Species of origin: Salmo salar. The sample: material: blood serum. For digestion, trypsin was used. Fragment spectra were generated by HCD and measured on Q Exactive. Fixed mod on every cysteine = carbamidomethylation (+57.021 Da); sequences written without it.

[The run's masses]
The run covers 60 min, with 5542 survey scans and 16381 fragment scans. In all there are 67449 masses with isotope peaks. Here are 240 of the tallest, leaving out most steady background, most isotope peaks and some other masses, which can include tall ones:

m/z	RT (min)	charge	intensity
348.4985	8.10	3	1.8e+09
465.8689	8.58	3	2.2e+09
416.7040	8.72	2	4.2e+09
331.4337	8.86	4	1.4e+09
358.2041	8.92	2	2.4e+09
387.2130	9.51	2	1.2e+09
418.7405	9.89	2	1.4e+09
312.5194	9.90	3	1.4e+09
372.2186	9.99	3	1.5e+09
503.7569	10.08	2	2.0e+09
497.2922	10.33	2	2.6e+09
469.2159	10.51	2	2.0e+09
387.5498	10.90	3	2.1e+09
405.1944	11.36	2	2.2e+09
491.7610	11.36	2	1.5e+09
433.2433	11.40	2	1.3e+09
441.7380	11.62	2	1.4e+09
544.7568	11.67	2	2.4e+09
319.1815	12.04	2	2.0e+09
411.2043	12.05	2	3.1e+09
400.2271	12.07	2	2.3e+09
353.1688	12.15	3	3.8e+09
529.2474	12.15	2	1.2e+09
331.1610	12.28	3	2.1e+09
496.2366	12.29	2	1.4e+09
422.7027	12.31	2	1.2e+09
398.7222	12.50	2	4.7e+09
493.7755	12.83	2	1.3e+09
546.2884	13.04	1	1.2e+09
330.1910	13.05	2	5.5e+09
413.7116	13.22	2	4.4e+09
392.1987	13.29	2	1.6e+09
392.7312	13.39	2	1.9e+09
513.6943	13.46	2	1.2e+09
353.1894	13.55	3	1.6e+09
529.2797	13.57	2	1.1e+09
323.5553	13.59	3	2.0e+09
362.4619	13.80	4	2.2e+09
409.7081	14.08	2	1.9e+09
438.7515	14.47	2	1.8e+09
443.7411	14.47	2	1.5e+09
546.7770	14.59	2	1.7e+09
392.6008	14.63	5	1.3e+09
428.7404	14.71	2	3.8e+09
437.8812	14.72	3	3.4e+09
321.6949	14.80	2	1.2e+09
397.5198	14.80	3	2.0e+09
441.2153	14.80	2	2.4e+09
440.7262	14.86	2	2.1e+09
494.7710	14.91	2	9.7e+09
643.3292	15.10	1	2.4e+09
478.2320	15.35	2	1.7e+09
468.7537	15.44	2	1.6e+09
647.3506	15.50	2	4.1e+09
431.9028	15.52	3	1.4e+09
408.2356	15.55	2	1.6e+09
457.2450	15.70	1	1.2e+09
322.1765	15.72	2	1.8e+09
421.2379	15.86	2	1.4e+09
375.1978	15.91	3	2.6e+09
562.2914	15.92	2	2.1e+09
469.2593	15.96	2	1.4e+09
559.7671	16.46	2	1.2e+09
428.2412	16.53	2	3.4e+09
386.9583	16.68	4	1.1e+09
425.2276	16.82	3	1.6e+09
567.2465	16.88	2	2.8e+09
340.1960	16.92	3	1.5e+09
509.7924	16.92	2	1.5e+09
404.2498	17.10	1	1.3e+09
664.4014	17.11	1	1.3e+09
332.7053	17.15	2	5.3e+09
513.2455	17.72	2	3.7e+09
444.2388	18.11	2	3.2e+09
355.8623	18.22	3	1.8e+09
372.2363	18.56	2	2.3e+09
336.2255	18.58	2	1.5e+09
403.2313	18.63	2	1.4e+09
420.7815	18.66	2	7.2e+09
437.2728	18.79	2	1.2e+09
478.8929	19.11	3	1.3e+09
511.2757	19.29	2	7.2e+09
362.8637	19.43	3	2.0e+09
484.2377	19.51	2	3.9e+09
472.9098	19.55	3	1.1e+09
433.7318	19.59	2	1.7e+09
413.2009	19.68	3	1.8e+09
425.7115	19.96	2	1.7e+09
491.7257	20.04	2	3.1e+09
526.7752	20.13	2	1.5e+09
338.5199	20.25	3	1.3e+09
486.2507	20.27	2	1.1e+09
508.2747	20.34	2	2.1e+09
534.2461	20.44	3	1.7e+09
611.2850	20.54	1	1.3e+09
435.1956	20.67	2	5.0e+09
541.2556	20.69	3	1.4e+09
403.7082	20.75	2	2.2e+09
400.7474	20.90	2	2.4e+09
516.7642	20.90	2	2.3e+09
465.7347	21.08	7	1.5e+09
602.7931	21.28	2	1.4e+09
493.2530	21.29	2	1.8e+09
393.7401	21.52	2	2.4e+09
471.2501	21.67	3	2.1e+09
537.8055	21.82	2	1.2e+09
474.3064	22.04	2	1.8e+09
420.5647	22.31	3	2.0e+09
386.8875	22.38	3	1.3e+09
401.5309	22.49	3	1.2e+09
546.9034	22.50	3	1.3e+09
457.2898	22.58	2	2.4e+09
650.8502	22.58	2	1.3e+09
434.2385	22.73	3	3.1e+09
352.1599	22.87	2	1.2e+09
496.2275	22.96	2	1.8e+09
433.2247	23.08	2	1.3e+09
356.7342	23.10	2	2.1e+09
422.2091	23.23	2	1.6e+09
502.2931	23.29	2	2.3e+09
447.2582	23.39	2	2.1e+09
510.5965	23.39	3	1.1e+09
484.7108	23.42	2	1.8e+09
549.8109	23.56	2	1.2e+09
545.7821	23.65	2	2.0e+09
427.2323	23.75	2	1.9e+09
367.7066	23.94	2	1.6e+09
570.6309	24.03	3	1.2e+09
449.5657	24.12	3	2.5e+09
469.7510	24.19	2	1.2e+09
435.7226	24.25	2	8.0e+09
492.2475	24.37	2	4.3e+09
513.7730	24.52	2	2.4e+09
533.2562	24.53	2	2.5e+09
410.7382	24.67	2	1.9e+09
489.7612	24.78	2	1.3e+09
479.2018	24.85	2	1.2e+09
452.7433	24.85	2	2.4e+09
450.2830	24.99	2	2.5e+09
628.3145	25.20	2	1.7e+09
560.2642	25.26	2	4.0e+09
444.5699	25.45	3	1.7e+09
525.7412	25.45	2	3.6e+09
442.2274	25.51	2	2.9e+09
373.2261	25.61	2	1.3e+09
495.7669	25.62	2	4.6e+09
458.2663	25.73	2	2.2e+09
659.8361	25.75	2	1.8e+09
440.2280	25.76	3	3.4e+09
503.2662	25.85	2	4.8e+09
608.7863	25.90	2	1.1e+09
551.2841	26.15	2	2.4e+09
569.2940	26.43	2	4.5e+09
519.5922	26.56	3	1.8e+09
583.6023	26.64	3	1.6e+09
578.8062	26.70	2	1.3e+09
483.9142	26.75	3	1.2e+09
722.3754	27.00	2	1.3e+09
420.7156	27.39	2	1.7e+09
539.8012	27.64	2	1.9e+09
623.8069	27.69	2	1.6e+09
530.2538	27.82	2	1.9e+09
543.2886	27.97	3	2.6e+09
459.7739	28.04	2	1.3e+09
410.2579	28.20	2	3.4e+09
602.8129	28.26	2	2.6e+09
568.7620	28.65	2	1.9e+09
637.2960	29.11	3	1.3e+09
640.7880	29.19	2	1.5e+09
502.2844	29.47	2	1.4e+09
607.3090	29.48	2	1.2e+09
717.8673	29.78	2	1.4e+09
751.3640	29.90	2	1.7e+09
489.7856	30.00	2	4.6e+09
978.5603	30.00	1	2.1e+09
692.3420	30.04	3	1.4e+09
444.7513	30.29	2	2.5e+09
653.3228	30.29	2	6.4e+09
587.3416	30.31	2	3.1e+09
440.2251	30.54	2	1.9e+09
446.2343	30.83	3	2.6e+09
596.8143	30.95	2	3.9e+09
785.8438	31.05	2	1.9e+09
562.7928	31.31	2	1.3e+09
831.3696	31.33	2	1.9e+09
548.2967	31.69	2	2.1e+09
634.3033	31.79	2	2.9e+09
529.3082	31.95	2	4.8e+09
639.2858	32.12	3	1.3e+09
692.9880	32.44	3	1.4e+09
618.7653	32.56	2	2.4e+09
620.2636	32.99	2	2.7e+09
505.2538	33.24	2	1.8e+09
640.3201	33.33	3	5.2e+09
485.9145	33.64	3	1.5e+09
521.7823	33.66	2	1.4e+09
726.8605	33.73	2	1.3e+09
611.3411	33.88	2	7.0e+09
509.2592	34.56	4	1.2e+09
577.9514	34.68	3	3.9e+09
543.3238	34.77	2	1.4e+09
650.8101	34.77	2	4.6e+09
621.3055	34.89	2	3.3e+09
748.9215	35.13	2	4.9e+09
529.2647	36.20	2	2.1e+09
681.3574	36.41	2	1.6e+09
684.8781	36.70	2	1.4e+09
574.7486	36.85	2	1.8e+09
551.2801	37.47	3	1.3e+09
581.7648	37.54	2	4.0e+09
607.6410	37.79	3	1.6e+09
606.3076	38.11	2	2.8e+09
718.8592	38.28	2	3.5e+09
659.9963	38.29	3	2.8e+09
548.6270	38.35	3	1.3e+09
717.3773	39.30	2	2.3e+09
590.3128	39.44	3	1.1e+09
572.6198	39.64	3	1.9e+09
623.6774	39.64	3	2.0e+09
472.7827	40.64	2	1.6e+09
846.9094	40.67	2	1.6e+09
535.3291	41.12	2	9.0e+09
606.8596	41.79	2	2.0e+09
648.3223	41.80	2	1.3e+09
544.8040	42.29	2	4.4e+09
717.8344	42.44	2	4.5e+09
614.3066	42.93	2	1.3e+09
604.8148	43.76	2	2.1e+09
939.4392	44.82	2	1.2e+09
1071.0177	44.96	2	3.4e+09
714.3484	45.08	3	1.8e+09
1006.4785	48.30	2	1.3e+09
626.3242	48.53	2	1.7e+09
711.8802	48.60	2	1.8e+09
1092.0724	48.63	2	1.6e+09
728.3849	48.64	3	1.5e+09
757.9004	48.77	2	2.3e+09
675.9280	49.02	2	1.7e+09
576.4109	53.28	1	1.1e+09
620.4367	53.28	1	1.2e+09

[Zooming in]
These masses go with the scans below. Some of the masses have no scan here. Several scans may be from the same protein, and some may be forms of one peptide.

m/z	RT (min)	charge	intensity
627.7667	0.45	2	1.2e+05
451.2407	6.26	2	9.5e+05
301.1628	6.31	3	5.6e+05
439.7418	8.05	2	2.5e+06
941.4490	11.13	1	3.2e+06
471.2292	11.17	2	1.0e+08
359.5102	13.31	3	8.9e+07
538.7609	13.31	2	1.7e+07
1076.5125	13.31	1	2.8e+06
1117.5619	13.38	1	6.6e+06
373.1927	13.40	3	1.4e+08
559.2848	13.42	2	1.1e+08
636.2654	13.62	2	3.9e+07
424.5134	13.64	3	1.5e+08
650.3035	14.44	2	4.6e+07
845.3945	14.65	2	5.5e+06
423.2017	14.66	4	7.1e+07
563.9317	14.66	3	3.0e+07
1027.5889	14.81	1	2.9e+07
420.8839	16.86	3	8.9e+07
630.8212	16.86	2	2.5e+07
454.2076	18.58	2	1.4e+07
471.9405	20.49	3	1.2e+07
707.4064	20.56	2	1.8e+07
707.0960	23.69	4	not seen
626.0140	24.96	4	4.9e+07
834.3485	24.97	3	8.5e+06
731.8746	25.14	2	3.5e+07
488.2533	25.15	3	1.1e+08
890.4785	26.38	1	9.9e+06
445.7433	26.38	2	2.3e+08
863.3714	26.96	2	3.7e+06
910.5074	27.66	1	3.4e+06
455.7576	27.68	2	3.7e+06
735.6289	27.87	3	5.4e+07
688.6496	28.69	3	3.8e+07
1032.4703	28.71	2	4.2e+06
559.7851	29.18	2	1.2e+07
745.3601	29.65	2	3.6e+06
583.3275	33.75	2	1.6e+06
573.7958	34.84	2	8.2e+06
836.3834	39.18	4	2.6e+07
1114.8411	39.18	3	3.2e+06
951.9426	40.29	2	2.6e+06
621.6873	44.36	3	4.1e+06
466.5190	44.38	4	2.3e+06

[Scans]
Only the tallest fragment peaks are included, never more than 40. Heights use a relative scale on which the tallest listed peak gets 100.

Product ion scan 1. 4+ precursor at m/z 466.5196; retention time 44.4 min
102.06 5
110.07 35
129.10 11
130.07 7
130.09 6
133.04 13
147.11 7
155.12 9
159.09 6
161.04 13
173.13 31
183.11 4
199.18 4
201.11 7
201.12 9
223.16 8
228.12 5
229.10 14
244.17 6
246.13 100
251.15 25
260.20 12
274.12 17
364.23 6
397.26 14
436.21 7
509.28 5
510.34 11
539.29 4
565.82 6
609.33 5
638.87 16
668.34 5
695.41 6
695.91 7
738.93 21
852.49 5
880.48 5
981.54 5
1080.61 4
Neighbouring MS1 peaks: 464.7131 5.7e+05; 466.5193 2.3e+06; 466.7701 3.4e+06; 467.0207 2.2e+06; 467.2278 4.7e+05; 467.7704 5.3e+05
Labelled peaks: y(1) +K = 147.11 | y(2) +L = 260.20 | y(3) +H = 397.26 | y(4) +I = 510.34 | y(11)++ = 638.87 | y(12)++ +I = 695.41 | y(13)++ +S = 738.93 | b(2) +CI = 274.12 | y(1)-H2O = 129.10 | y(1)-NH3 = 130.09 | a(1) = 133.04 | a(2) = 246.13 | int LS-CO = 173.13 | int LS-H2O = 183.11 | int LS = 201.12 | int IH-CO = 223.16 | int IH = 251.15 | int IHL = 364.23 | Imm-E = 102.06 | Imm-H = 110.07 | y(12)++ M+1 = 695.91
Top candidate: CILSIGRPLDEVIHLK
Match probability: 99%
Source protein: A disintegrin and metalloproteinase with thrombospondin motifs 13 (adamts13, A0A1S3NJZ7)

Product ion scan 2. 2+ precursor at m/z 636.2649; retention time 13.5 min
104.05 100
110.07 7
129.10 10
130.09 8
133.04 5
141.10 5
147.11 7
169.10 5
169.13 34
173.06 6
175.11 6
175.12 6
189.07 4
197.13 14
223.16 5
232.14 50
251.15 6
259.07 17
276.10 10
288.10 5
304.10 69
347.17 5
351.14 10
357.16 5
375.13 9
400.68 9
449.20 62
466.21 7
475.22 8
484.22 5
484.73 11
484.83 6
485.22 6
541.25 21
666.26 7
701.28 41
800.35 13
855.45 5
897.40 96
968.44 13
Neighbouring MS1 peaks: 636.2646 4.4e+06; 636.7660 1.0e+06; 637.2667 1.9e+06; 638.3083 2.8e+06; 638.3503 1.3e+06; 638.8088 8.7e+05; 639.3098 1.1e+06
Labelled peaks: y(1) +R = 175.12 | y(2) +G = 232.14 | y(3) +D = 347.17 | y(4) +H = 484.22 | y(5) +G = 541.25 | y(6) +C = 701.28 | y(6)++ = 351.14 | y(7) +V = 800.35 | y(7)++ = 400.68 | y(8) +P = 897.40 | y(8)++ = 449.20 | y(9) +A = 968.44 | y(9)++ = 484.73 | b(2) +DG = 173.06 | b(3) +M = 304.10 | b(4) +A = 375.13 | y(4)-H2O = 466.21 | a(3) = 276.10 | int AP-CO = 141.10 | int AP = 169.10 | int PV-CO = 169.13 | int GM = 189.07 | int PV = 197.13 | int PVC = 357.16 | int PVCGHD = 666.26 | Imm-M = 104.05 | Imm-H = 110.07 | Imm-C(cam) = 133.04
Top candidate: DGMAPVCGHDGR
Match probability: 99%
Source protein: LOW QUALITY PROTEIN: complement factor I (cfi, A0ABM3EF61)

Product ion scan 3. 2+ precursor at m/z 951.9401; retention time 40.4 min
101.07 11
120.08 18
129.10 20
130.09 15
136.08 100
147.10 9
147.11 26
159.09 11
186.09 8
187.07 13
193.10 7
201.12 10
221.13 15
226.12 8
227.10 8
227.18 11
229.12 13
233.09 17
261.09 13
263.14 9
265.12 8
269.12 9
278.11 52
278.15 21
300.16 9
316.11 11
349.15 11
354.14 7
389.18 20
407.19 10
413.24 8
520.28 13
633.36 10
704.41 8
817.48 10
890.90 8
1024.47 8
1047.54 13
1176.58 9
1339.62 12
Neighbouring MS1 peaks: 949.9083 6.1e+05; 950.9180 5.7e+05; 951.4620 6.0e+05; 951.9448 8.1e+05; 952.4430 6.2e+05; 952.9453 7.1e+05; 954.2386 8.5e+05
Labelled peaks: y(1) +K = 147.11 | y(2) +M = 278.15 | y(3) +E = 407.19 | y(4) +I = 520.28 | y(5) +L = 633.36 | y(6) +A = 704.41 | y(7) +I = 817.48 | y(9) +N(+0.98)D = 1047.54 | y(10) +E = 1176.58 | y(11) +Y = 1339.62 | b(2) +YN = 278.11 | b(3) +A = 349.15 | y(1)-H2O = 129.10 | y(1)-NH3 = 130.09 | y(3)-H2O = 389.18 | b(2)-NH3 = 261.09 | int NA = 186.09 | int DI-CO = 201.12 | int LI = 227.18 | int DI = 229.12 | int TY = 265.12 | int DIA = 300.16 | int DIAL = 413.24 | Imm-Y = 136.08
Top candidate: YNANTYEN(+0.98)DIALIEMK
Match probability: 95%
Source protein: LOW QUALITY PROTEIN: complement factor I (cfi, A0ABM3EF61)

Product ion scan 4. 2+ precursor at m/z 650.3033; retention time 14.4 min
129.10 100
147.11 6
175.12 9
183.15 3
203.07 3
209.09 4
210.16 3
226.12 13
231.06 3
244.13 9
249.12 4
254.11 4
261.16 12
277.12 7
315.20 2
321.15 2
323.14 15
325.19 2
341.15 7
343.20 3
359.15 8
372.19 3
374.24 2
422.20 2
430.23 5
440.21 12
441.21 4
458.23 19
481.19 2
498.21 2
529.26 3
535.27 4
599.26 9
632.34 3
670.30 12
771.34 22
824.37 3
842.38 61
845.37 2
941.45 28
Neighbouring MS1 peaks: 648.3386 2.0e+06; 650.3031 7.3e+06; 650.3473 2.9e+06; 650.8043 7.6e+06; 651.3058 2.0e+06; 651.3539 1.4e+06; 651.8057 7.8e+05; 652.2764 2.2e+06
Labelled peaks: y(1) +R = 175.12 | y(3) +CY = 498.21 | y(4) +T = 599.26 | y(5) +A = 670.30 | y(6) +T = 771.34 | y(7) +A = 842.38 | y(8) +V = 941.45 | y(9)++ +K = 535.27 | b(2) +DD = 231.06 | b(3) +K = 359.15 | b(4) +V = 458.23 | b(5) +A = 529.26 | y(2)-NH3 = 321.15 | y(3)-NH3 = 481.19 | y(7)-H2O = 824.37 | b(3)-H2O = 341.15 | b(4)-H2O = 440.21 | a(2) = 203.07 | a(4) = 430.23 | int DK = 244.13 | int DKV = 343.20
Top candidate: DDKVATATCYR
Match probability: 99%
Source protein: LOW QUALITY PROTEIN: complement factor I (cfi, A0ABM3EF61)

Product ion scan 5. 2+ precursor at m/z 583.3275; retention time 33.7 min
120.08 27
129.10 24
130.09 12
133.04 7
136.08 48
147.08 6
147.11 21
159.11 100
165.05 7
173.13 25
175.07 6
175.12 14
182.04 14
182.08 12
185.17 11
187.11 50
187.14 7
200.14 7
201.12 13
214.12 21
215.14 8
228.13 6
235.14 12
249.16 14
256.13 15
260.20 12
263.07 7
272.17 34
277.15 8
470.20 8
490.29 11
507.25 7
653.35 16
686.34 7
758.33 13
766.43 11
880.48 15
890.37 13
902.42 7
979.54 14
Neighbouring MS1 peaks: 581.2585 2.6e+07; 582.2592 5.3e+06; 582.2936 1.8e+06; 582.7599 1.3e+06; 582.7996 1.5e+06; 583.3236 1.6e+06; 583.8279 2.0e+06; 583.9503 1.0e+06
Labelled peaks: y(1) +K = 147.11 | y(2) +L = 260.20 | y(4) +TE = 490.29 | y(5) +Y = 653.35 | y(6) +I = 766.43 | y(7) +N = 880.48 | y(8) +V = 979.54 | b(2) +SV = 187.11 | y(1)-H2O = 129.10 | y(1)-NH3 = 130.09 | a(2) = 159.11 | int NI-CO = 200.14 | int VN = 214.12 | int NI = 228.13 | int IY-CO = 249.16 | int IY = 277.15 | int IYTE = 507.25 | Imm-Y = 136.08
Top candidate: SVVNIYTELK
Match probability: 99%
Source protein: Complement C1q-like protein 2 (LOC106609001, A0A1S3SEM2)

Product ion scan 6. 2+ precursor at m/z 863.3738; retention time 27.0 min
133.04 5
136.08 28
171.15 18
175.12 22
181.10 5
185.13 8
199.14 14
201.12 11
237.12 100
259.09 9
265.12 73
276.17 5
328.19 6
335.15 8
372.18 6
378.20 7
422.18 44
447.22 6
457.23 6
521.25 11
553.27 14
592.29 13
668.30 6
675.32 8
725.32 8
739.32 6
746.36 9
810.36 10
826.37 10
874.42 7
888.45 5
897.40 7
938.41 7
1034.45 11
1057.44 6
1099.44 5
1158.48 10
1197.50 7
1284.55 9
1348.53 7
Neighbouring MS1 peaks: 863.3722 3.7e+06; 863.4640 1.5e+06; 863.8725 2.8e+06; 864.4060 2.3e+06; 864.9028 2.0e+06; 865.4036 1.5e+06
Labelled peaks: y(1) +R = 175.12 | y(2) +C = 335.15 | y(3) +S = 422.18 | y(4) +V = 521.25 | y(5) +A = 592.29 | y(6) +M(+15.99) = 739.32 | y(7) +A = 810.36 | y(8) +Q = 938.41 | y(11) +SYC = 1348.53 | b(2) +TY = 265.12 | b(3) +L = 378.20 | y(6)-CH4SO = 675.32 | y(7)-CH4SO = 746.36 | y(8)-CH4SO = 874.42 | y(9)-CH4SO = 1034.45 | y(11)-CH4SO = 1284.55 | b(4)-H2O = 447.22 | a(2) = 237.12 | int LS = 201.12 | Imm-C(cam) = 133.04 | Imm-Y = 136.08
Top candidate: TYLSYCQAM(+15.99)AVSCR
Match probability: 99%
Source protein: LOW QUALITY PROTEIN: complement factor I (cfi, A0ABM3EF61)

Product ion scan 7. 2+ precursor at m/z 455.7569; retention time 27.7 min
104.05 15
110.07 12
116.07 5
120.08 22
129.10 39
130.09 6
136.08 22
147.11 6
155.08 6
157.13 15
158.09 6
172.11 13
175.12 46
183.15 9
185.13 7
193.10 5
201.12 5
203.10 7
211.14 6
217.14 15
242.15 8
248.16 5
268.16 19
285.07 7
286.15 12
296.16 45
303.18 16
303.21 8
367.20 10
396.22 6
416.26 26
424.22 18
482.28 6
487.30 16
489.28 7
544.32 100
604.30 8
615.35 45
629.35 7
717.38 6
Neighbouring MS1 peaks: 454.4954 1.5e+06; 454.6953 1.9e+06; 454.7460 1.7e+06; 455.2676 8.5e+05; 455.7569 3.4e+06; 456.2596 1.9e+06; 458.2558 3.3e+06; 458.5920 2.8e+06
Labelled peaks: y(1) +R = 175.12 | y(2) +Q = 303.18 | y(3) +I = 416.26 | y(4) +A = 487.30 | y(5) +G = 544.32 | y(6) +A = 615.35 | b(3) +(-17.03)-QAL = 296.16 | b(4) +A = 367.20 | b(5) +G = 424.22 | y(1)-NH3 = 158.09 | y(2)-NH3 = 286.15 | a(2) = 155.08 | a(3) = 268.16 | a(5) = 396.22 | int AL-CO = 157.13 | int AL = 185.13 | int IQ = 242.15
Top candidate: (-17.03)-QALAGAIQR
Match probability: 99%
Source protein: Alpha-2-antiplasmin isoform X1 (LOC106612935, A0A1S3T0F6)

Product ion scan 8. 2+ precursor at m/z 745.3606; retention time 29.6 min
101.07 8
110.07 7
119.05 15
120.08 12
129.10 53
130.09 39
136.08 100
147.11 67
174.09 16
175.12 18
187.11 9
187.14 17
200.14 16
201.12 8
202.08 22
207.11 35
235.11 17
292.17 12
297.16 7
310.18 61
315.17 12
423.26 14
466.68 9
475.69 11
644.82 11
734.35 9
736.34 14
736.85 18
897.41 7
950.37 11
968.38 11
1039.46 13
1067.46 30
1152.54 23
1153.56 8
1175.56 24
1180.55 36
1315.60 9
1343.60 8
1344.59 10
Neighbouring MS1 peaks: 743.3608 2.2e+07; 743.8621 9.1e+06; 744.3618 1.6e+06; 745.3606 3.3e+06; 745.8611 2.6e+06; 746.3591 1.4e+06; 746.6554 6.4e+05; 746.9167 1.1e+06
Labelled peaks: y(1) +K = 147.11 | y(2) +Y = 310.18 | y(3) +L = 423.26 | y(11) = 1175.56 | y(12)++ +L = 644.82 | b(2) +NS = 202.08 | b(3) +L = 315.17 | b(10) = 968.38 | b(11) +V = 1067.46 | b(12) +L = 1180.55 | b(13) +Y = 1343.60 | y(1)-H2O = 129.10 | y(1)-NH3 = 130.09 | y(2)-H2O = 292.17 | b(3)-H2O = 297.16 | b(10)-H2O = 950.37 | a(2) = 174.09 | precursor-H2O++ = 736.34 | precursor-NH3++ = 736.85 | int SV = 187.11 | int SL = 201.12 | Imm-Y = 136.08
Top candidate: NSLGAEEASSVLYK, carrying a sodium ion in place of a proton (+21.982 Da) at an undetermined site
Match probability: 40%
Other possibilities: another sequence or form (60%)
Source protein: LOW QUALITY PROTEIN: complement factor I (cfi, A0ABM3EF61), if the peptide is right

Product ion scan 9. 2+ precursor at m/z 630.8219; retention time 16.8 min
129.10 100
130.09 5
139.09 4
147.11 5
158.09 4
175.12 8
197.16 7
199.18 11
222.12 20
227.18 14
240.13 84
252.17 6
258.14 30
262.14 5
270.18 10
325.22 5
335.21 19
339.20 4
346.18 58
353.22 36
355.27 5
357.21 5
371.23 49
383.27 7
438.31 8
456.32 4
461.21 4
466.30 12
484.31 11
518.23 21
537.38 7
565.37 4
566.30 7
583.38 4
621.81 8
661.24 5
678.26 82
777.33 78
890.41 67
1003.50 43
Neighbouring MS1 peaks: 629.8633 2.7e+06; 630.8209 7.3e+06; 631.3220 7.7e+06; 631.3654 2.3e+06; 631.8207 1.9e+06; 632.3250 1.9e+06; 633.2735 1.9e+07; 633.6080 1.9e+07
Labelled peaks: y(1) +R = 175.12 | y(4) +GGG = 346.18 | y(5) +D = 461.21 | y(6) +G = 518.23 | y(7) +C = 678.26 | y(8) +V = 777.33 | y(9) +L = 890.41 | y(10) +L = 1003.50 | y(11)++ +K = 566.30 | b(2) +EK = 258.14 | b(3) +L = 371.23 | b(4) +L = 484.31 | b(5) +V = 583.38 | y(1)-NH3 = 158.09 | y(7)-NH3 = 661.24 | b(2)-H2O = 240.13 | b(3)-H2O = 353.22 | b(4)-H2O = 466.30 | b(5)-H2O = 565.37 | a(4) = 456.32 | precursor-H2O++ = 621.81 | int LL-CO = 199.18 | int LL = 227.18 | int KLL = 355.27
Top candidate: EKLLVCGDGGGR
Match probability: 99%
Source protein: LOW QUALITY PROTEIN: complement factor I (cfi, A0ABM3EF61)

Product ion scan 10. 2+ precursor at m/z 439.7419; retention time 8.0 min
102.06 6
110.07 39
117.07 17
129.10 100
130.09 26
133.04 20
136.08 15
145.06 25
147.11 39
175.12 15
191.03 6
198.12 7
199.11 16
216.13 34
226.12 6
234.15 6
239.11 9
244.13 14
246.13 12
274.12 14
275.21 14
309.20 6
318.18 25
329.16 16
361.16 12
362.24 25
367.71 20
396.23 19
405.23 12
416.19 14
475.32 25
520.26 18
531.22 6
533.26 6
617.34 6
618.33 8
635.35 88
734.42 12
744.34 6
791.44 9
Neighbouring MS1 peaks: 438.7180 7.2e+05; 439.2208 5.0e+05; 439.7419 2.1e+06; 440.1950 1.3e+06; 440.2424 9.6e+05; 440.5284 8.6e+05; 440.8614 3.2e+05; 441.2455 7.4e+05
Labelled peaks: y(1) +K = 147.11 | y(2) +K = 275.21 | y(3) +S = 362.24 | y(4) +L = 475.32 | y(5) +C = 635.35 | y(5)++ = 318.18 | y(6) +V = 734.42 | y(6)++ = 367.71 | y(7) +G = 791.44 | y(7)++ = 396.23 | b(2) +SG = 145.06 | b(3) +V = 244.13 | y(1)-H2O = 129.10 | y(1)-NH3 = 130.09 | y(5)-H2O = 617.34 | y(5)-NH3 = 618.33 | b(3)-H2O = 226.12 | a(2) = 117.07 | a(3) = 216.13 | int CL-CO = 246.13 | int CL = 274.12 | int CLS = 361.16 | Imm-C(cam) = 133.04
Top candidate: SGVCLSKK
Match probability: 99%
Source protein: LOW QUALITY PROTEIN: complement factor I (cfi, A0ABM3EF61)

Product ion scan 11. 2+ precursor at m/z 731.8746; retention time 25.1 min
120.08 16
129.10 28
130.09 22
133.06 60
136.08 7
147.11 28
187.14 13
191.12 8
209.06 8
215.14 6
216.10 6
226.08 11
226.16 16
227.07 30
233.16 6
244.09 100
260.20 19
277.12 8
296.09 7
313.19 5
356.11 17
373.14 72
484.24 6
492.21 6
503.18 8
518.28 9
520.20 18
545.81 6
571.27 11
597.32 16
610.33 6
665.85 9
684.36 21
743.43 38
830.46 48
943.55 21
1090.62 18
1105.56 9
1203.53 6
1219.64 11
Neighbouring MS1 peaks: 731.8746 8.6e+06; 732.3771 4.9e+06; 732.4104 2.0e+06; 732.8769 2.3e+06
Labelled peaks: y(1) +K = 147.11 | y(2) +I = 260.20 | y(4) +EE = 518.28 | y(6) +PK = 743.43 | y(7) +S = 830.46 | y(8) +I = 943.55 | y(9) +F = 1090.62 | y(9)++ = 545.81 | y(10)++ +E = 610.33 | b(2) +DQ = 244.09 | b(3) +E = 373.14 | b(4) +F = 520.20 | y(1)-H2O = 129.10 | y(1)-NH3 = 130.09 | y(11)-NH3++ = 665.85 | b(2)-H2O = 226.08 | b(2)-NH3 = 227.07 | b(3)-NH3 = 356.11 | b(4)-NH3 = 503.18 | a(2) = 216.10 | a(4) = 492.21 | int PK = 226.16 | int EF = 277.12 | int SPK = 313.19 | int PKEE = 484.24 | int PKEEI = 597.32 | Imm-F = 120.08
Top candidate: DQEFISPKEEIK
Match probability: 99%
Source protein: LOW QUALITY PROTEIN: complement factor I (cfi, A0ABM3EF61)

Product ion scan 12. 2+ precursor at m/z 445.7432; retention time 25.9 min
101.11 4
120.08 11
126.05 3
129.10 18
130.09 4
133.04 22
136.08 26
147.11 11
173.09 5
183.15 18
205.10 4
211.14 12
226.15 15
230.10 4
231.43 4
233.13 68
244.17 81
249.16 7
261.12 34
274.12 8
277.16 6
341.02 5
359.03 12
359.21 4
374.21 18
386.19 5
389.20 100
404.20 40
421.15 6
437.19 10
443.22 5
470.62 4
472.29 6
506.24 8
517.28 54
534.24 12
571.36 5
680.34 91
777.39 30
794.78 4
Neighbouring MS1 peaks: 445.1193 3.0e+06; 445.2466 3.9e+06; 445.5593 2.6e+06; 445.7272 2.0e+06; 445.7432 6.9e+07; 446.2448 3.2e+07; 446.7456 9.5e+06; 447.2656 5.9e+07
Labelled peaks: y(1) +K = 147.11 | y(2) +P = 244.17 | y(3) +C = 404.20 | y(4) +L = 517.28 | y(5) +Y = 680.34 | y(6) +P = 777.39 | y(6)++ = 389.20 | b(2) +LP = 211.14 | b(3) +Y = 374.21 | y(1)-H2O = 129.10 | y(1)-NH3 = 130.09 | y(2)-H2O = 226.15 | y(3)-H2O = 386.19 | a(2) = 183.15 | int PY-CO = 233.13 | int YL-CO = 249.16 | int PY = 261.12 | int LC = 274.12 | int YL = 277.16 | int YLC = 437.19 | int PYLC = 534.24 | Imm-K = 101.11 | Imm-C(cam) = 133.04 | Imm-Y = 136.08
Top candidate: LPYLCPK
Match probability: 99%
Source protein: LOW QUALITY PROTEIN: complement factor I (cfi, A0ABM3EF61)

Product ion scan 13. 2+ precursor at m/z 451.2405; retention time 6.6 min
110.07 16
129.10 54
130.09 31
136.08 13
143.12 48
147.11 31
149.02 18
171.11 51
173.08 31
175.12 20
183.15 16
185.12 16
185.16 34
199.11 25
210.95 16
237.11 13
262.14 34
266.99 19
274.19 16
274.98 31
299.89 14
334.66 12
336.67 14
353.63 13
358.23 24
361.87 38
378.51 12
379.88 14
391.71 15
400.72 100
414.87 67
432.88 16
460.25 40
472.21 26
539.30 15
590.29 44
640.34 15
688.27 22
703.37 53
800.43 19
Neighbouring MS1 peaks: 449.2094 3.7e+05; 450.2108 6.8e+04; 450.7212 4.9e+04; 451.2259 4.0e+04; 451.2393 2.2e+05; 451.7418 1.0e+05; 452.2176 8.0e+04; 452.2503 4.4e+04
Labelled peaks: y(1) +K = 147.11 | y(2) +D = 262.14 | y(5) +GRD = 590.29 | y(6) +L = 703.37 | y(7) +P = 800.43 | y(7)++ = 400.72 | b(2) +TP = 199.11 | b(6) = 640.34 | y(1)-H2O = 129.10 | y(1)-NH3 = 130.09 | y(7)-H2O++ = 391.71 | a(2) = 171.11 | int PLGRD = 539.30
Top candidate: TPLGRDDK
Match probability: 99%
Source protein: LOW QUALITY PROTEIN: complement factor I (cfi, A0ABM3EF61)

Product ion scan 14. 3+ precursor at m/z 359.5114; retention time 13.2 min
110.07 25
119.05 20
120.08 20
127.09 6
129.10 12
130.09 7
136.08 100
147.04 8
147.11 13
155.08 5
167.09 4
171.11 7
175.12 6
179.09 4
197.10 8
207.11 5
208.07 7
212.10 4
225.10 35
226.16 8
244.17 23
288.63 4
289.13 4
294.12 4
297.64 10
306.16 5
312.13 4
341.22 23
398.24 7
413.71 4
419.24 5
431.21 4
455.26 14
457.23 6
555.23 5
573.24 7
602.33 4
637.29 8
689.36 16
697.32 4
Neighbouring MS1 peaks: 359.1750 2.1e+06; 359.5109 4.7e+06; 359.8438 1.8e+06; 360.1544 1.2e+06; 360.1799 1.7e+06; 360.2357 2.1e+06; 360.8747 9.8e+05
Labelled peaks: y(1) +K = 147.11 | y(2) +P = 244.17 | y(3) +P = 341.22 | y(3)++ = 171.11 | y(4) +G = 398.24 | y(5) +G = 455.26 | y(6) +F = 602.33 | y(7) +S = 689.36 | y(8)++ +H = 413.71 | y(9)++ +S = 457.23 | y(1)-H2O = 129.10 | y(1)-NH3 = 130.09 | y(2)-H2O = 226.16 | int GP-CO = 127.09 | int GP = 155.08 | int SH-CO = 197.10 | int GGP = 212.10 | int SH = 225.10 | int SHS-H2O = 294.12 | int SHS = 312.13 | Imm-H = 110.07 | Imm-F = 120.08 | Imm-Y = 136.08
Top candidate: YSHSFGGPPK
Match probability: 99%
Source protein: Alpha-2-antiplasmin isoform X1 (LOC106612935, A0A1S3T0F6)

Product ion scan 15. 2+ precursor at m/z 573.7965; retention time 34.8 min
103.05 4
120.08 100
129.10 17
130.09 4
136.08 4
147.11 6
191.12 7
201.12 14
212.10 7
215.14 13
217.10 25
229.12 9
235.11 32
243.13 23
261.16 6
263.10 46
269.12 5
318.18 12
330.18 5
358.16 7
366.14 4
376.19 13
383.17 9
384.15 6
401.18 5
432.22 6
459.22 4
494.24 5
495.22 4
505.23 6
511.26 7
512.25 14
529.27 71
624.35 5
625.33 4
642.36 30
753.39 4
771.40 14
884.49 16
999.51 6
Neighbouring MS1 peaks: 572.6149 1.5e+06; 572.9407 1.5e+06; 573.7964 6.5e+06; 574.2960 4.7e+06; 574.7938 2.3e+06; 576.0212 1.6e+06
Labelled peaks: y(1) +K = 147.11 | y(2) +N = 261.16 | y(3) +G = 318.18 | y(4) +N = 432.22 | y(5) +P = 529.27 | y(6) +L = 642.36 | y(7) +E = 771.40 | y(8) +L = 884.49 | y(9) +D = 999.51 | b(2) +FD = 263.10 | b(3) +L = 376.19 | b(4) +E = 505.23 | y(1)-H2O = 129.10 | y(1)-NH3 = 130.09 | y(5)-NH3 = 512.25 | y(6)-NH3 = 625.33 | y(7)-H2O = 753.39 | a(2) = 235.11 | int DL-CO = 201.12 | int PN = 212.10 | int LE-CO = 215.14 | int DL = 229.12 | int LE = 243.13 | int PNG = 269.12 | int DLE = 358.16 | int PNGN = 383.17 | Imm-F = 120.08
Top candidate: FDLELPNGNK
Match probability: 90%
Source protein: A disintegrin and metalloproteinase with thrombospondin motifs 13 (adamts13, A0A1S3NJZ7)

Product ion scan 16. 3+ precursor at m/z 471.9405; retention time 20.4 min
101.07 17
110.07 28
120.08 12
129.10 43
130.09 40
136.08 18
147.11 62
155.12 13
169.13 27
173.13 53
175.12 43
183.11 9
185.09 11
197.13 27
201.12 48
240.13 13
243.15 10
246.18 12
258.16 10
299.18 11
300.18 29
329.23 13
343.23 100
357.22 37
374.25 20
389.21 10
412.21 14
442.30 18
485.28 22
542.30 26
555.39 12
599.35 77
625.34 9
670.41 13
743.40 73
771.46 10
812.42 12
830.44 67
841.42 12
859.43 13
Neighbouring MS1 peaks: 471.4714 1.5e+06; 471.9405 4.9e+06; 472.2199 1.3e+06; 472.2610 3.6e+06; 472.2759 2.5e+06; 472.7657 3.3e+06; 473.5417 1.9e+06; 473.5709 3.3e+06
Labelled peaks: y(1) +K = 147.11 | y(2) +V = 246.18 | y(3) +P = 343.23 | y(4) +V = 442.30 | y(5) +I = 555.39 | y(6) +D = 670.41 | y(7) +T = 771.46 | b(2) +RT = 258.16 | b(3) +V = 357.22 | b(4) +Q = 485.28 | b(4)++ = 243.15 | b(5) +G = 542.30 | b(8) +TTD = 859.43 | y(1)-H2O = 129.10 | y(1)-NH3 = 130.09 | b(6)-H2O = 625.34 | b(8)-H2O = 841.42 | a(3) = 329.23 | Imm-Q = 101.07
Top candidate: RTVQGTTDIVPVK
Match probability: 99%
Source protein: LOW QUALITY PROTEIN: complement factor I (cfi, A0ABM3EF61)
Probable co-eluting peptide: LSGSPLVDR (2+), giving y(1) = 175.12 | b(2) = 201.12 | y(3) = 389.21 | y(5) = 599.35 | y(7) = 743.40 | y(8) = 830.44

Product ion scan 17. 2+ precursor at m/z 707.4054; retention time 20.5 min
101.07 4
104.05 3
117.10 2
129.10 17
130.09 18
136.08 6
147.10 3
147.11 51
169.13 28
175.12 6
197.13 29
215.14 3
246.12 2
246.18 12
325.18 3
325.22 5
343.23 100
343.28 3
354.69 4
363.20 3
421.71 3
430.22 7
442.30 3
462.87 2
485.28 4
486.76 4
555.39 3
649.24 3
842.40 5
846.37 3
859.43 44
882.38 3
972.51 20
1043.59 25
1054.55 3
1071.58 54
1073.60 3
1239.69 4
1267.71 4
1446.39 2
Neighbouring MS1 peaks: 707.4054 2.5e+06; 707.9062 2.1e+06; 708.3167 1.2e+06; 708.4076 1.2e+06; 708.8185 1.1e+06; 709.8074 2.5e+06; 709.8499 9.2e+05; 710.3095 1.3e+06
Same neutral mass as scan 16, in a different charge state and at about the same time. The peaks in common include scan 16's b(4), b(8), y(1), y(2), y(3), y(4) and y(5).
Labelled peaks: y(1) +K = 147.11 | y(2) +V = 246.18 | y(3) +P = 343.23 | y(4) +V = 442.30 | y(5) +I = 555.39 | b(4) = 485.28 | b(8) = 859.43 | b(8)++ = 430.22 | b(9) +I = 972.51 | b(9)++ = 486.76 | b(10) +V = 1071.58 | b(12) +PV = 1267.71 | y(1)-H2O = 129.10 | y(1)-NH3 = 130.09 | y(3)-H2O = 325.22 | y(12)-H2O = 1239.69 | b(8)-NH3 = 842.40 | b(10)-NH3 = 1054.55 | a(10) = 1043.59 | int VP-CO = 169.13 | int VP = 197.13 | Imm-Q = 101.07
Top candidate: RTVQGTTDIVPVK
Match probability: 99%
Source protein: LOW QUALITY PROTEIN: complement factor I (cfi, A0ABM3EF61)

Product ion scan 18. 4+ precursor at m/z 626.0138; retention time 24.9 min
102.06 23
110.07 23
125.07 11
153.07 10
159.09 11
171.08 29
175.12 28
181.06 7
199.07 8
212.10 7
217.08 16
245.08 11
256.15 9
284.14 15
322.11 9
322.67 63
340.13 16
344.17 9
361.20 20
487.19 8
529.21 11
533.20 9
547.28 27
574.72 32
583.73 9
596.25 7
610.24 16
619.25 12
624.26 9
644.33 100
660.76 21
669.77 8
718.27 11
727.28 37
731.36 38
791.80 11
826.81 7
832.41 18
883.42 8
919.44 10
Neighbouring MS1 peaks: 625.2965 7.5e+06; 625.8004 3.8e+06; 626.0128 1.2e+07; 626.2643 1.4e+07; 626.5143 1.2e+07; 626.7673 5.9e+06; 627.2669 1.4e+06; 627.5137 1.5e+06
Labelled peaks: y(1) +R = 175.12 | y(2) +W = 361.20 | y(3) +W = 547.28 | y(4) +P = 644.33 | y(4)++ = 322.67 | y(5) +S = 731.36 | y(6) +T = 832.41 | y(7) +S = 919.44 | b(3) +DSH = 340.13 | b(4) +F = 487.19 | b(5) +H = 624.26 | b(9)++ = 533.20 | b(10)++ +T = 583.73 | b(11)++ +A = 619.25 | b(12)++ +T = 669.77 | b(13)++ +D = 727.28 | b(14)++ +E = 791.80 | y(2)-NH3 = 344.17 | b(3)-H2O = 322.11 | b(10)-H2O++ = 574.72 | b(11)-H2O++ = 610.24 | b(12)-H2O++ = 660.76 | b(13)-H2O++ = 718.27 | int TD-H2O = 199.07 | int TD = 217.08 | int DE = 245.08 | int PW-CO = 256.15 | int PW = 284.14 | Imm-E = 102.06 | Imm-H = 110.07 | Imm-W = 159.09
Top candidate: DSHFHHGSCTATDESTSPWWR
Match probability: 99%
Source protein: Uncharacterized protein isoform X1 (LOC106581121, A0A1S3NSH8)

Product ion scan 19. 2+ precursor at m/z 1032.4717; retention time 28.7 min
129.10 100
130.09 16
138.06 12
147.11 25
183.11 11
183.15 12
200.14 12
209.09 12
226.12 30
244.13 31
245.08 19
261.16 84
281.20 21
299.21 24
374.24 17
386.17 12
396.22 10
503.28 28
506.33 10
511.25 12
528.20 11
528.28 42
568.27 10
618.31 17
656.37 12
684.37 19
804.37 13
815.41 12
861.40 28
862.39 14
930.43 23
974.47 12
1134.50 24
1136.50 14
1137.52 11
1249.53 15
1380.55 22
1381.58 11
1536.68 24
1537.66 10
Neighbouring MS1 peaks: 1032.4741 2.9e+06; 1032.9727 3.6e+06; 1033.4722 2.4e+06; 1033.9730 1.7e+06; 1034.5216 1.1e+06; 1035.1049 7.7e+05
Labelled peaks: y(1) +K = 147.11 | y(2) +N = 261.16 | y(3) +I = 374.24 | y(4) +E = 503.28 | y(5) +D = 618.31 | y(7) +GE = 804.37 | y(8) +G = 861.40 | y(9) +L = 974.47 | y(10) +C = 1134.50 | y(11) +D = 1249.53 | y(12) +M = 1380.55 | y(14) +GV = 1536.68 | b(2) +KA = 200.14 | b(3) +V = 299.21 | b(5) +ND = 528.28 | b(7) +GV = 684.37 | b(8) +M = 815.41 | b(9) +D = 930.43 | y(1)-H2O = 129.10 | y(1)-NH3 = 130.09 | y(2)-NH3 = 244.13 | b(2)-NH3 = 183.11 | b(3)-H2O = 281.20 | b(4)-NH3 = 396.22 | b(5)-NH3 = 511.25 | b(6)-NH3 = 568.27 | a(7) = 656.37 | int ED = 245.08 | int VNDG = 386.17
Top candidate: KAVNDGVMDCLGGEDEINK
Match probability: 99%
Source protein: LOW QUALITY PROTEIN: complement factor I (cfi, A0ABM3EF61)

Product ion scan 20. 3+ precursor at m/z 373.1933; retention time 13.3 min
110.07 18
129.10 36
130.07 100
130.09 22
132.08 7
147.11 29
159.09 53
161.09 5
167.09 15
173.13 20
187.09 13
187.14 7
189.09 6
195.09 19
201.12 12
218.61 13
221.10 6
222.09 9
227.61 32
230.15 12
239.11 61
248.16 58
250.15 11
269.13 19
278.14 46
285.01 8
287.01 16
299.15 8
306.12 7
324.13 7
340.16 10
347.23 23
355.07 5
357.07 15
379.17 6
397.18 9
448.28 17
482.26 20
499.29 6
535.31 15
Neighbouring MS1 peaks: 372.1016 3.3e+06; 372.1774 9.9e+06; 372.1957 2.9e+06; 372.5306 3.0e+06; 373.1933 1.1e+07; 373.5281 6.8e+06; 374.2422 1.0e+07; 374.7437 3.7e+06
Labelled peaks: y(1) +K = 147.11 | y(2) +T = 248.16 | y(3) +V = 347.23 | y(4) +T = 448.28 | y(5) +S = 535.31 | b(2) +TH = 239.11 | b(3) +T = 340.16 | b(4) +G = 397.18 | y(1)-H2O = 129.10 | y(1)-NH3 = 130.09 | y(2)-H2O = 230.15 | b(2)-H2O = 221.10 | b(4)-H2O = 379.17 | int ST-CO = 161.09 | int TV-CO = 173.13 | int ST = 189.09 | int TV = 201.12 | Imm-H = 110.07 | Imm-W = 159.09
Top candidate: THTGWSTVTK
Match probability: 99%
Source protein: LOW QUALITY PROTEIN: complement factor I (cfi, A0ABM3EF61)

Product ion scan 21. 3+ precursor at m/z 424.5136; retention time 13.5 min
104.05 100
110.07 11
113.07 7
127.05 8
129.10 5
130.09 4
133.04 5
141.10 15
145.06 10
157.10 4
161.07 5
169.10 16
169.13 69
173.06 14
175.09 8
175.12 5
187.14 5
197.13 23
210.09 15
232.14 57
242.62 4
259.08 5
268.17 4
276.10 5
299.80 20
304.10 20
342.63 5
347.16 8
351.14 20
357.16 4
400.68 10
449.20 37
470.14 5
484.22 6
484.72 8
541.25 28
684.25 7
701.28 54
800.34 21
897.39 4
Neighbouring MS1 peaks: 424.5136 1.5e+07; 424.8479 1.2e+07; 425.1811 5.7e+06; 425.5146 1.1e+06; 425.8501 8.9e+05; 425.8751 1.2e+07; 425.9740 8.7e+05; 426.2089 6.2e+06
The same neutral mass as scan 2, at another charge and at about the same time. Recurring here: scan 2's y(5), y(6), y(6)++, y(7), y(7)++, y(8), y(8)++ and y(9)++.
Labelled peaks: y(1) +R = 175.12 | y(2) +G = 232.14 | y(3) +D = 347.16 | y(4) +H = 484.22 | y(4)++ = 242.62 | y(5) +G = 541.25 | y(6) +C = 701.28 | y(6)++ = 351.14 | y(7) +V = 800.34 | y(7)++ = 400.68 | y(8) +P = 897.39 | y(8)++ = 449.20 | y(9)++ +A = 484.72 | b(2) +DG = 173.06 | b(3) +M = 304.10 | y(6)-NH3 = 684.25 | y(6)-NH3++ = 342.63 | a(2) = 145.06 | a(3) = 276.10 | int AP-CO = 141.10 | int AP = 169.10 | int PV-CO = 169.13 | int PV = 197.13 | int APV = 268.17 | int PVC = 357.16 | int CGHD = 470.14 | Imm-M = 104.05 | Imm-H = 110.07 | Imm-C(cam) = 133.04
Top candidate: DGMAPVCGHDGR
Match probability: 99%
Source protein: LOW QUALITY PROTEIN: complement factor I (cfi, A0ABM3EF61)

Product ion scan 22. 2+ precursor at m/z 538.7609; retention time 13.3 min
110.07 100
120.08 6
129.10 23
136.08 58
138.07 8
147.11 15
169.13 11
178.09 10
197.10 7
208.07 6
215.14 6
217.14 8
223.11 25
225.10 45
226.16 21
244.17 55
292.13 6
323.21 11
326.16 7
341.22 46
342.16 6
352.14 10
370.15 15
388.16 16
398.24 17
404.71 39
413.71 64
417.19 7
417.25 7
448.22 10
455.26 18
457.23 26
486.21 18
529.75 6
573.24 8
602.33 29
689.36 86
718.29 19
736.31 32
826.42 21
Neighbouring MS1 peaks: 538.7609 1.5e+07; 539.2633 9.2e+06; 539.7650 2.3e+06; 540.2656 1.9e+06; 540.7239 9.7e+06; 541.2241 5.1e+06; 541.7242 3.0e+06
The same neutral mass as scan 14, in a different charge state and at about the same time. Recurring here: scan 14's y(2), y(3), y(4), y(5), y(6), y(7), y(8)++ and y(9)++.
Labelled peaks: y(1) +K = 147.11 | y(2) +P = 244.17 | y(3) +P = 341.22 | y(4) +G = 398.24 | y(5) +G = 455.26 | y(6) +F = 602.33 | y(7) +S = 689.36 | y(8) +H = 826.42 | y(8)++ = 413.71 | y(9)++ +S = 457.23 | b(3) +YSH = 388.16 | b(7) = 736.31 | b(8)++ +P = 417.19 | y(1)-H2O = 129.10 | y(2)-H2O = 226.16 | y(3)-H2O = 323.21 | y(8)-H2O++ = 404.71 | y(9)-H2O++ = 448.22 | b(3)-H2O = 370.15 | b(7)-H2O = 718.29 | a(2) = 223.11 | precursor-H2O++ = 529.75 | int SH-CO = 197.10 | int SH = 225.10 | Imm-H = 110.07 | Imm-F = 120.08 | Imm-Y = 136.08
Top candidate: YSHSFGGPPK
Match probability: 99%
Source protein: Alpha-2-antiplasmin isoform X1 (LOC106612935, A0A1S3T0F6)

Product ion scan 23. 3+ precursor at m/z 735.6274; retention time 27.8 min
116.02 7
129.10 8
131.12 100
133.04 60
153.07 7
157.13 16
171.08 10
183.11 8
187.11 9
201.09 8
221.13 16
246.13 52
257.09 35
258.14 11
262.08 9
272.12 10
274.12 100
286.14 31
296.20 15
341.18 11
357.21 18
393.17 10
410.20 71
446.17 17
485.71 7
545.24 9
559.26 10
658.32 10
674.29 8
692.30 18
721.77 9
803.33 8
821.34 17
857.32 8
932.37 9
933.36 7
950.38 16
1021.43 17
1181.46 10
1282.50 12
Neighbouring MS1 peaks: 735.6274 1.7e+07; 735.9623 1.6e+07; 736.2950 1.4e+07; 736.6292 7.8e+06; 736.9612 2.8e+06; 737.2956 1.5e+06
Labelled peaks: no assignments
Top candidate: no peptide assigned

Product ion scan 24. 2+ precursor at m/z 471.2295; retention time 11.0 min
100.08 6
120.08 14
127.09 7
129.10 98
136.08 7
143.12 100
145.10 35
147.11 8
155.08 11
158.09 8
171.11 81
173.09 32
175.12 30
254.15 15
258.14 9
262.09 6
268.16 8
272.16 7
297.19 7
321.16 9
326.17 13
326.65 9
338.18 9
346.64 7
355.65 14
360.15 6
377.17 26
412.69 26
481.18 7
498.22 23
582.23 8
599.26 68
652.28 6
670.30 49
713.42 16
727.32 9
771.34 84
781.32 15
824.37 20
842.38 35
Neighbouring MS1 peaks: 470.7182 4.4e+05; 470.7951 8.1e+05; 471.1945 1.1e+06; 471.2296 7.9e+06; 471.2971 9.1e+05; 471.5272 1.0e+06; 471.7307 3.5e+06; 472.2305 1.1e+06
Compared with scan 4, the neutral mass is about 358.15 Da lighter. Shared peaks include scan 4's y(1), y(3), y(4), y(5), y(6) and y(7). Shifted by that mass: that scan's b(5) to 171.11 (b(2) here).
Labelled peaks: y(1) +R = 175.12 | y(2) +Y = 338.18 | y(3) +C = 498.22 | y(4) +T = 599.26 | y(5) +A = 670.30 | y(6) +T = 771.34 | y(7) +A = 842.38 | b(2) +VA = 171.11 | b(3) +T = 272.16 | y(1)-NH3 = 158.09 | y(2)-NH3 = 321.16 | y(3)-NH3 = 481.18 | y(4)-NH3 = 582.23 | y(5)-H2O = 652.28 | y(5)-H2O++ = 326.65 | y(6)-H2O++ = 377.17 | y(7)-H2O = 824.37 | y(7)-H2O++ = 412.69 | b(3)-H2O = 254.15 | a(2) = 143.12 | int AT-CO = 145.10 | int AT-H2O = 155.08 | int AT = 173.09 | int TC = 262.09 | Imm-Y = 136.08
Top candidate: VATATCYR
Match probability: 99%
Source protein: LOW QUALITY PROTEIN: complement factor I (cfi, A0ABM3EF61)

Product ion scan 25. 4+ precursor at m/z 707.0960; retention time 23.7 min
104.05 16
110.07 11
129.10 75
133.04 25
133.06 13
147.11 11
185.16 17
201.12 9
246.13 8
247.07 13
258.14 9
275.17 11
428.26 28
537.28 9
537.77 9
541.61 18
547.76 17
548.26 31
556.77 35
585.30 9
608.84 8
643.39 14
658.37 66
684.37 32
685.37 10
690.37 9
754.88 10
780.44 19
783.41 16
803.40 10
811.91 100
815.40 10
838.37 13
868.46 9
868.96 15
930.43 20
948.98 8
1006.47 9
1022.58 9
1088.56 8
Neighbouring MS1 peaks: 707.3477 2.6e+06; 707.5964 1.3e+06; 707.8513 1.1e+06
Compared with scan 19, this peptide measures about 761.43 Da heavier. Recurring here: that scan's b(7), b(8) and b(9). Moved by the same mass: scan 19's y(2) to 1022.58 (y(9) here).
Labelled peaks: y(4) = 428.26 | y(6) +SK = 643.39 | y(7) +H = 780.44 | y(9) +NK = 1022.58 | y(12)++ +DEI = 690.37 | y(13)++ +E = 754.88 | y(14)++ +G = 783.41 | y(15)++ +G = 811.91 | y(15)+++ = 541.61 | y(16)++ +L = 868.46 | b(6) = 585.30 | b(7) +V = 684.37 | b(8) +M = 815.40 | b(9) +D = 930.43 | y(15)-NH3++ = 803.40 | int MD = 247.07 | Imm-M = 104.05 | Imm-H = 110.07 | Imm-C(cam) = 133.04 | y(16)++ M+1 = 868.96
Top candidate: KAVNDGVMDCLGGEDEINKHSKPVGR
Match probability: 99%
Source protein: LOW QUALITY PROTEIN: complement factor I (cfi, A0ABM3EF61)

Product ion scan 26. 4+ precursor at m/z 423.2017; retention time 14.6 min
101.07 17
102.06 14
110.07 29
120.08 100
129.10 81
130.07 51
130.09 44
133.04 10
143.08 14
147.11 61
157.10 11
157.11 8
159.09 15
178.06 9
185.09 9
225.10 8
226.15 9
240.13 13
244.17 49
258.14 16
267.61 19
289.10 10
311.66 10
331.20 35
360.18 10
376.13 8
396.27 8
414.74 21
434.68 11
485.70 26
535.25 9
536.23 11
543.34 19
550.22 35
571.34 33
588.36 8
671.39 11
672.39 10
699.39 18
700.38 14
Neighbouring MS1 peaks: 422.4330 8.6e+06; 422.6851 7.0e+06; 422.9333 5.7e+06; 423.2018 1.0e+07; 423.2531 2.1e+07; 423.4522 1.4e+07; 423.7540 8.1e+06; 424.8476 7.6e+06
Labelled peaks: y(1) +K = 147.11 | y(2) +P = 244.17 | y(3) +S = 331.20 | b(9)++ = 485.70 | b(10)++ +E = 550.22 | y(1)-H2O = 129.10 | y(1)-NH3 = 130.09 | y(2)-H2O = 226.15 | y(3)-H2O++ = 157.10 | int SP = 185.09 | int SH = 225.10 | Imm-Q = 101.07 | Imm-E = 102.06 | Imm-H = 110.07 | Imm-F = 120.08
Top candidate: SGSHDSRDQEFISPK
Match probability: 90%
Source protein: LOW QUALITY PROTEIN: complement factor I (cfi, A0ABM3EF61)

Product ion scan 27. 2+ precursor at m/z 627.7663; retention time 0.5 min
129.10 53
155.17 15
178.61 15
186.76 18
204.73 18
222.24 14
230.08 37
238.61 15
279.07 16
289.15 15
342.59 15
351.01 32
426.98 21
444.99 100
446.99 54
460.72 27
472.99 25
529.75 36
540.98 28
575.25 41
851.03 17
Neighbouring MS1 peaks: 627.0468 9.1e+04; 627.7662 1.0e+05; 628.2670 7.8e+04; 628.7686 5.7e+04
Labelled peaks: no assignments
Top candidate: unassigned

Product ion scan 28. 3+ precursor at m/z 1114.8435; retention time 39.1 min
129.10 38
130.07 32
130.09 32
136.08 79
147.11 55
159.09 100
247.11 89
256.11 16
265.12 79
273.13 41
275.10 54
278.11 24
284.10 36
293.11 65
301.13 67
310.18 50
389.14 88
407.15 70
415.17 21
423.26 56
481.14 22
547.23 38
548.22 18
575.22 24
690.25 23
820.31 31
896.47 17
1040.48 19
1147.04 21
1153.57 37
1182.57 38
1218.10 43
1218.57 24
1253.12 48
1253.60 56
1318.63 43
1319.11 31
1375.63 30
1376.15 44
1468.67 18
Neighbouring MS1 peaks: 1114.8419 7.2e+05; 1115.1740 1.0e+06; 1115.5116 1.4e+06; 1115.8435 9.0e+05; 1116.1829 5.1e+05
Labelled peaks: y(1) +K = 147.11 | y(2) +Y = 310.18 | y(3) +L = 423.26 | y(8) = 896.47 | y(11) +GAE = 1153.57 | y(24)++ = 1253.12 | y(25)++ +M = 1318.63 | y(27)++ +WN = 1468.67 | b(2) +EY = 293.11 | b(3) +N = 407.15 | y(1)-H2O = 129.10 | y(1)-NH3 = 130.09 | b(2)-H2O = 275.10 | b(3)-H2O = 389.14 | b(4)-H2O = 575.22 | b(5)-NH3 = 690.25 | b(6)-H2O = 820.31 | a(2) = 265.12 | int NW-CO = 273.13 | int YN = 278.11 | int NW = 301.13 | int NWN = 415.17 | Imm-Y = 136.08 | Imm-W = 159.09
Top candidate: EYNWNMAAANVACHDKNSLGAEEASSVLYK
Match probability: 90%
Source protein: LOW QUALITY PROTEIN: complement factor I (cfi, A0ABM3EF61)

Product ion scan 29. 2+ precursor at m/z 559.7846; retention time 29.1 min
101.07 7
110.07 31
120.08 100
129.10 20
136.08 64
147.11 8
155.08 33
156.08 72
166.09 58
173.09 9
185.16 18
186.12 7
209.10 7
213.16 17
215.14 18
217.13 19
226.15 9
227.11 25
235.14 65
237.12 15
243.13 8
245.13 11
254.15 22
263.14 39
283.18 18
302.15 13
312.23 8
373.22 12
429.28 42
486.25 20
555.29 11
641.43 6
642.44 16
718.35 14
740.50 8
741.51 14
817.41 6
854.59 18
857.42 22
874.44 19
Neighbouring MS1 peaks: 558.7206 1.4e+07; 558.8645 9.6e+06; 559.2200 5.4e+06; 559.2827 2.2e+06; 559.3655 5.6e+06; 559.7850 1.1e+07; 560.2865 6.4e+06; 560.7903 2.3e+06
Labelled peaks: y(1) +H = 156.08 | y(2) +A = 227.11 | y(5) +TQV = 555.29 | y(6) +Y = 718.35 | y(8) +GV = 874.44 | y(9)++ +P = 486.25 | b(2) +FP = 245.13 | b(3) +G = 302.15 | y(2)-H2O = 209.10 | y(8)-NH3 = 857.42 | a(2) = 217.13 | int PG = 155.08 | int VY-CO = 235.14 | int PGV = 254.15 | int VY = 263.14 | Imm-Q = 101.07 | Imm-H = 110.07 | Imm-F = 120.08 | Imm-Y = 136.08
Top candidate: FPGVYTQVAH
Match probability: 99%
Source protein: LOW QUALITY PROTEIN: complement factor I (cfi, A0ABM3EF61)

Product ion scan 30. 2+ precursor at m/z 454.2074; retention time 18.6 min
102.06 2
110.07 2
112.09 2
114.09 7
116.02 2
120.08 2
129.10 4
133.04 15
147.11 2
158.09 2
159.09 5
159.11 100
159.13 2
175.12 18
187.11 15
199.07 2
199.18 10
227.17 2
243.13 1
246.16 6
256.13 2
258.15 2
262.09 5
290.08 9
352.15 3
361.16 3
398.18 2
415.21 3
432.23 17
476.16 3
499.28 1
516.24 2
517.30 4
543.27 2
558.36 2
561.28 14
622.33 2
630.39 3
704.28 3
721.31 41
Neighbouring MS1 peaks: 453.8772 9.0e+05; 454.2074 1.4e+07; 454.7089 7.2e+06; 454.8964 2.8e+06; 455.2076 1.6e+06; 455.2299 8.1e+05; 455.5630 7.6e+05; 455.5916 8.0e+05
Labelled peaks: y(1) +R = 175.12 | y(2) +A = 246.16 | y(3) +W = 432.23 | y(4) +E = 561.28 | y(5) +C = 721.31 | y(5)++ = 361.16 | b(2) +SV = 187.11 | y(1)-NH3 = 158.09 | y(3)-NH3 = 415.21 | y(4)-H2O = 543.27 | y(5)-NH3 = 704.28 | y(5)-H2O++ = 352.15 | a(2) = 159.11 | int CE-CO = 262.09 | int CE = 290.08 | int CEW = 476.16 | Imm-E = 102.06 | Imm-R-NH3 = 112.09 | Imm-C(cam) = 133.04 | Imm-W = 159.09
Top candidate: SVCEWAR
Match probability: 99%
Source protein: A disintegrin and metalloproteinase with thrombospondin motifs 13 (adamts13, A0A1S3NJZ7)

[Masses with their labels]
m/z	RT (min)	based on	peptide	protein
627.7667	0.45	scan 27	unknown	-
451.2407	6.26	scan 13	TPLGRDDK	cfi
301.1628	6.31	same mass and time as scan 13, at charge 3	TPLGRDDK	cfi
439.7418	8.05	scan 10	SGVCLSKK	cfi
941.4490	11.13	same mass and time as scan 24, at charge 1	VATATCYR	cfi
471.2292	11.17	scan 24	VATATCYR	cfi
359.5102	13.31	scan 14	YSHSFGGPPK	Alpha-2-antiplasmin isoform X1 (A0A1S3T0F6)
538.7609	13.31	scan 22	YSHSFGGPPK	Alpha-2-antiplasmin isoform X1 (A0A1S3T0F6)
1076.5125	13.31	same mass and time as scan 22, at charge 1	YSHSFGGPPK	Alpha-2-antiplasmin isoform X1 (A0A1S3T0F6)
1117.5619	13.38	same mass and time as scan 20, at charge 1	THTGWSTVTK	cfi
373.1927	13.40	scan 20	THTGWSTVTK	cfi
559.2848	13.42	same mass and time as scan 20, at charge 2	THTGWSTVTK	cfi
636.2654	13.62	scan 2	DGMAPVCGHDGR	cfi
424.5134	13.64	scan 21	DGMAPVCGHDGR	cfi
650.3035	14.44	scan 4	DDKVATATCYR	cfi
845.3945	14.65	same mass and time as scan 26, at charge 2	SGSHDSRDQEFISPK	cfi
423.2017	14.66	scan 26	SGSHDSRDQEFISPK	cfi
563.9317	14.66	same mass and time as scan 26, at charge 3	SGSHDSRDQEFISPK	cfi
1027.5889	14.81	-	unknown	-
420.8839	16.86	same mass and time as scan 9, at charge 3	EKLLVCGDGGGR	cfi
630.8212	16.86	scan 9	EKLLVCGDGGGR	cfi
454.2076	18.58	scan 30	SVCEWAR	adamts13
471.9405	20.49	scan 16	RTVQGTTDIVPVK	cfi
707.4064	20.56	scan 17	RTVQGTTDIVPVK	cfi
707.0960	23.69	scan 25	KAVNDGVMDCLGGEDEINKHSKPVGR	cfi
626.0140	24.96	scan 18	DSHFHHGSCTATDESTSPWWR	Uncharacterized protein isoform X1 (A0A1S3NSH8)
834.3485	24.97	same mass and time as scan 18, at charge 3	DSHFHHGSCTATDESTSPWWR	Uncharacterized protein isoform X1 (A0A1S3NSH8)
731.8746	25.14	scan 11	DQEFISPKEEIK	cfi
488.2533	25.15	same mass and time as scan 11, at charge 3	DQEFISPKEEIK	cfi
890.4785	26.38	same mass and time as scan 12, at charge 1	LPYLCPK	cfi
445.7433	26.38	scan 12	LPYLCPK	cfi
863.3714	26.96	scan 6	TYLSYCQAM(+15.99)AVSCR	cfi
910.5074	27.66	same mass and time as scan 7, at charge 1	(-17.03)-QALAGAIQR	Alpha-2-antiplasmin isoform X1 (A0A1S3T0F6)
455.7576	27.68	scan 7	(-17.03)-QALAGAIQR	Alpha-2-antiplasmin isoform X1 (A0A1S3T0F6)
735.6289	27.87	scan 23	unknown	-
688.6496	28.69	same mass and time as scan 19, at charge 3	KAVNDGVMDCLGGEDEINK	cfi
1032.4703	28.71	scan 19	KAVNDGVMDCLGGEDEINK	cfi
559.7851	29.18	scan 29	FPGVYTQVAH	cfi
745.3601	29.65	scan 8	NSLGAEEASSVLYK plus a sodium ion in place of a proton (+21.982 Da), site not determined (only a guess)	cfi, if the peptide is right
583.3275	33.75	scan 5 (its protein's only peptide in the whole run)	SVVNIYTELK	Complement C1q-like protein 2 (A0A1S3SEM2) (rests on one peptide)
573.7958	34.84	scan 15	FDLELPNGNK	adamts13
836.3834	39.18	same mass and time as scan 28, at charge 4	EYNWNMAAANVACHDKNSLGAEEASSVLYK	cfi
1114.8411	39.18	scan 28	EYNWNMAAANVACHDKNSLGAEEASSVLYK	cfi
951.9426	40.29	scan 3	YNANTYEN(+0.98)DIALIEMK	cfi
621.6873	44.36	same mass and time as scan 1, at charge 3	CILSIGRPLDEVIHLK	adamts13
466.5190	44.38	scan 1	CILSIGRPLDEVIHLK	adamts13

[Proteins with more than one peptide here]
- Scans 1, 15 and 30: 3 peptides of A disintegrin and metalloproteinase with thrombospondin motifs 13 (adamts13, A0A1S3NJZ7). These scans cover residues 283-289, 311-320 and 1358-1373 of its 1555 residues.
- Scans 2, 3, 4, 6, 9, 10, 11, 12, 13, 16, 17, 19, 20, 21, 24, 25, 26, 28 and 29: 17 peptides of LOW QUALITY PROTEIN: complement factor I (cfi, A0ABM3EF61). These scans cover residues 140-172, 219-260, 291-306, 358-409, 504-516, 524-539, 659-668 and 675-684 of its 687 residues. Scan 8 may belong here too.
- Scans 7, 14 and 22: 2 peptides of Alpha-2-antiplasmin isoform X1 (LOC106612935, A0A1S3T0F6). These scans cover residues 137-145 and 527-536 of its 536 residues.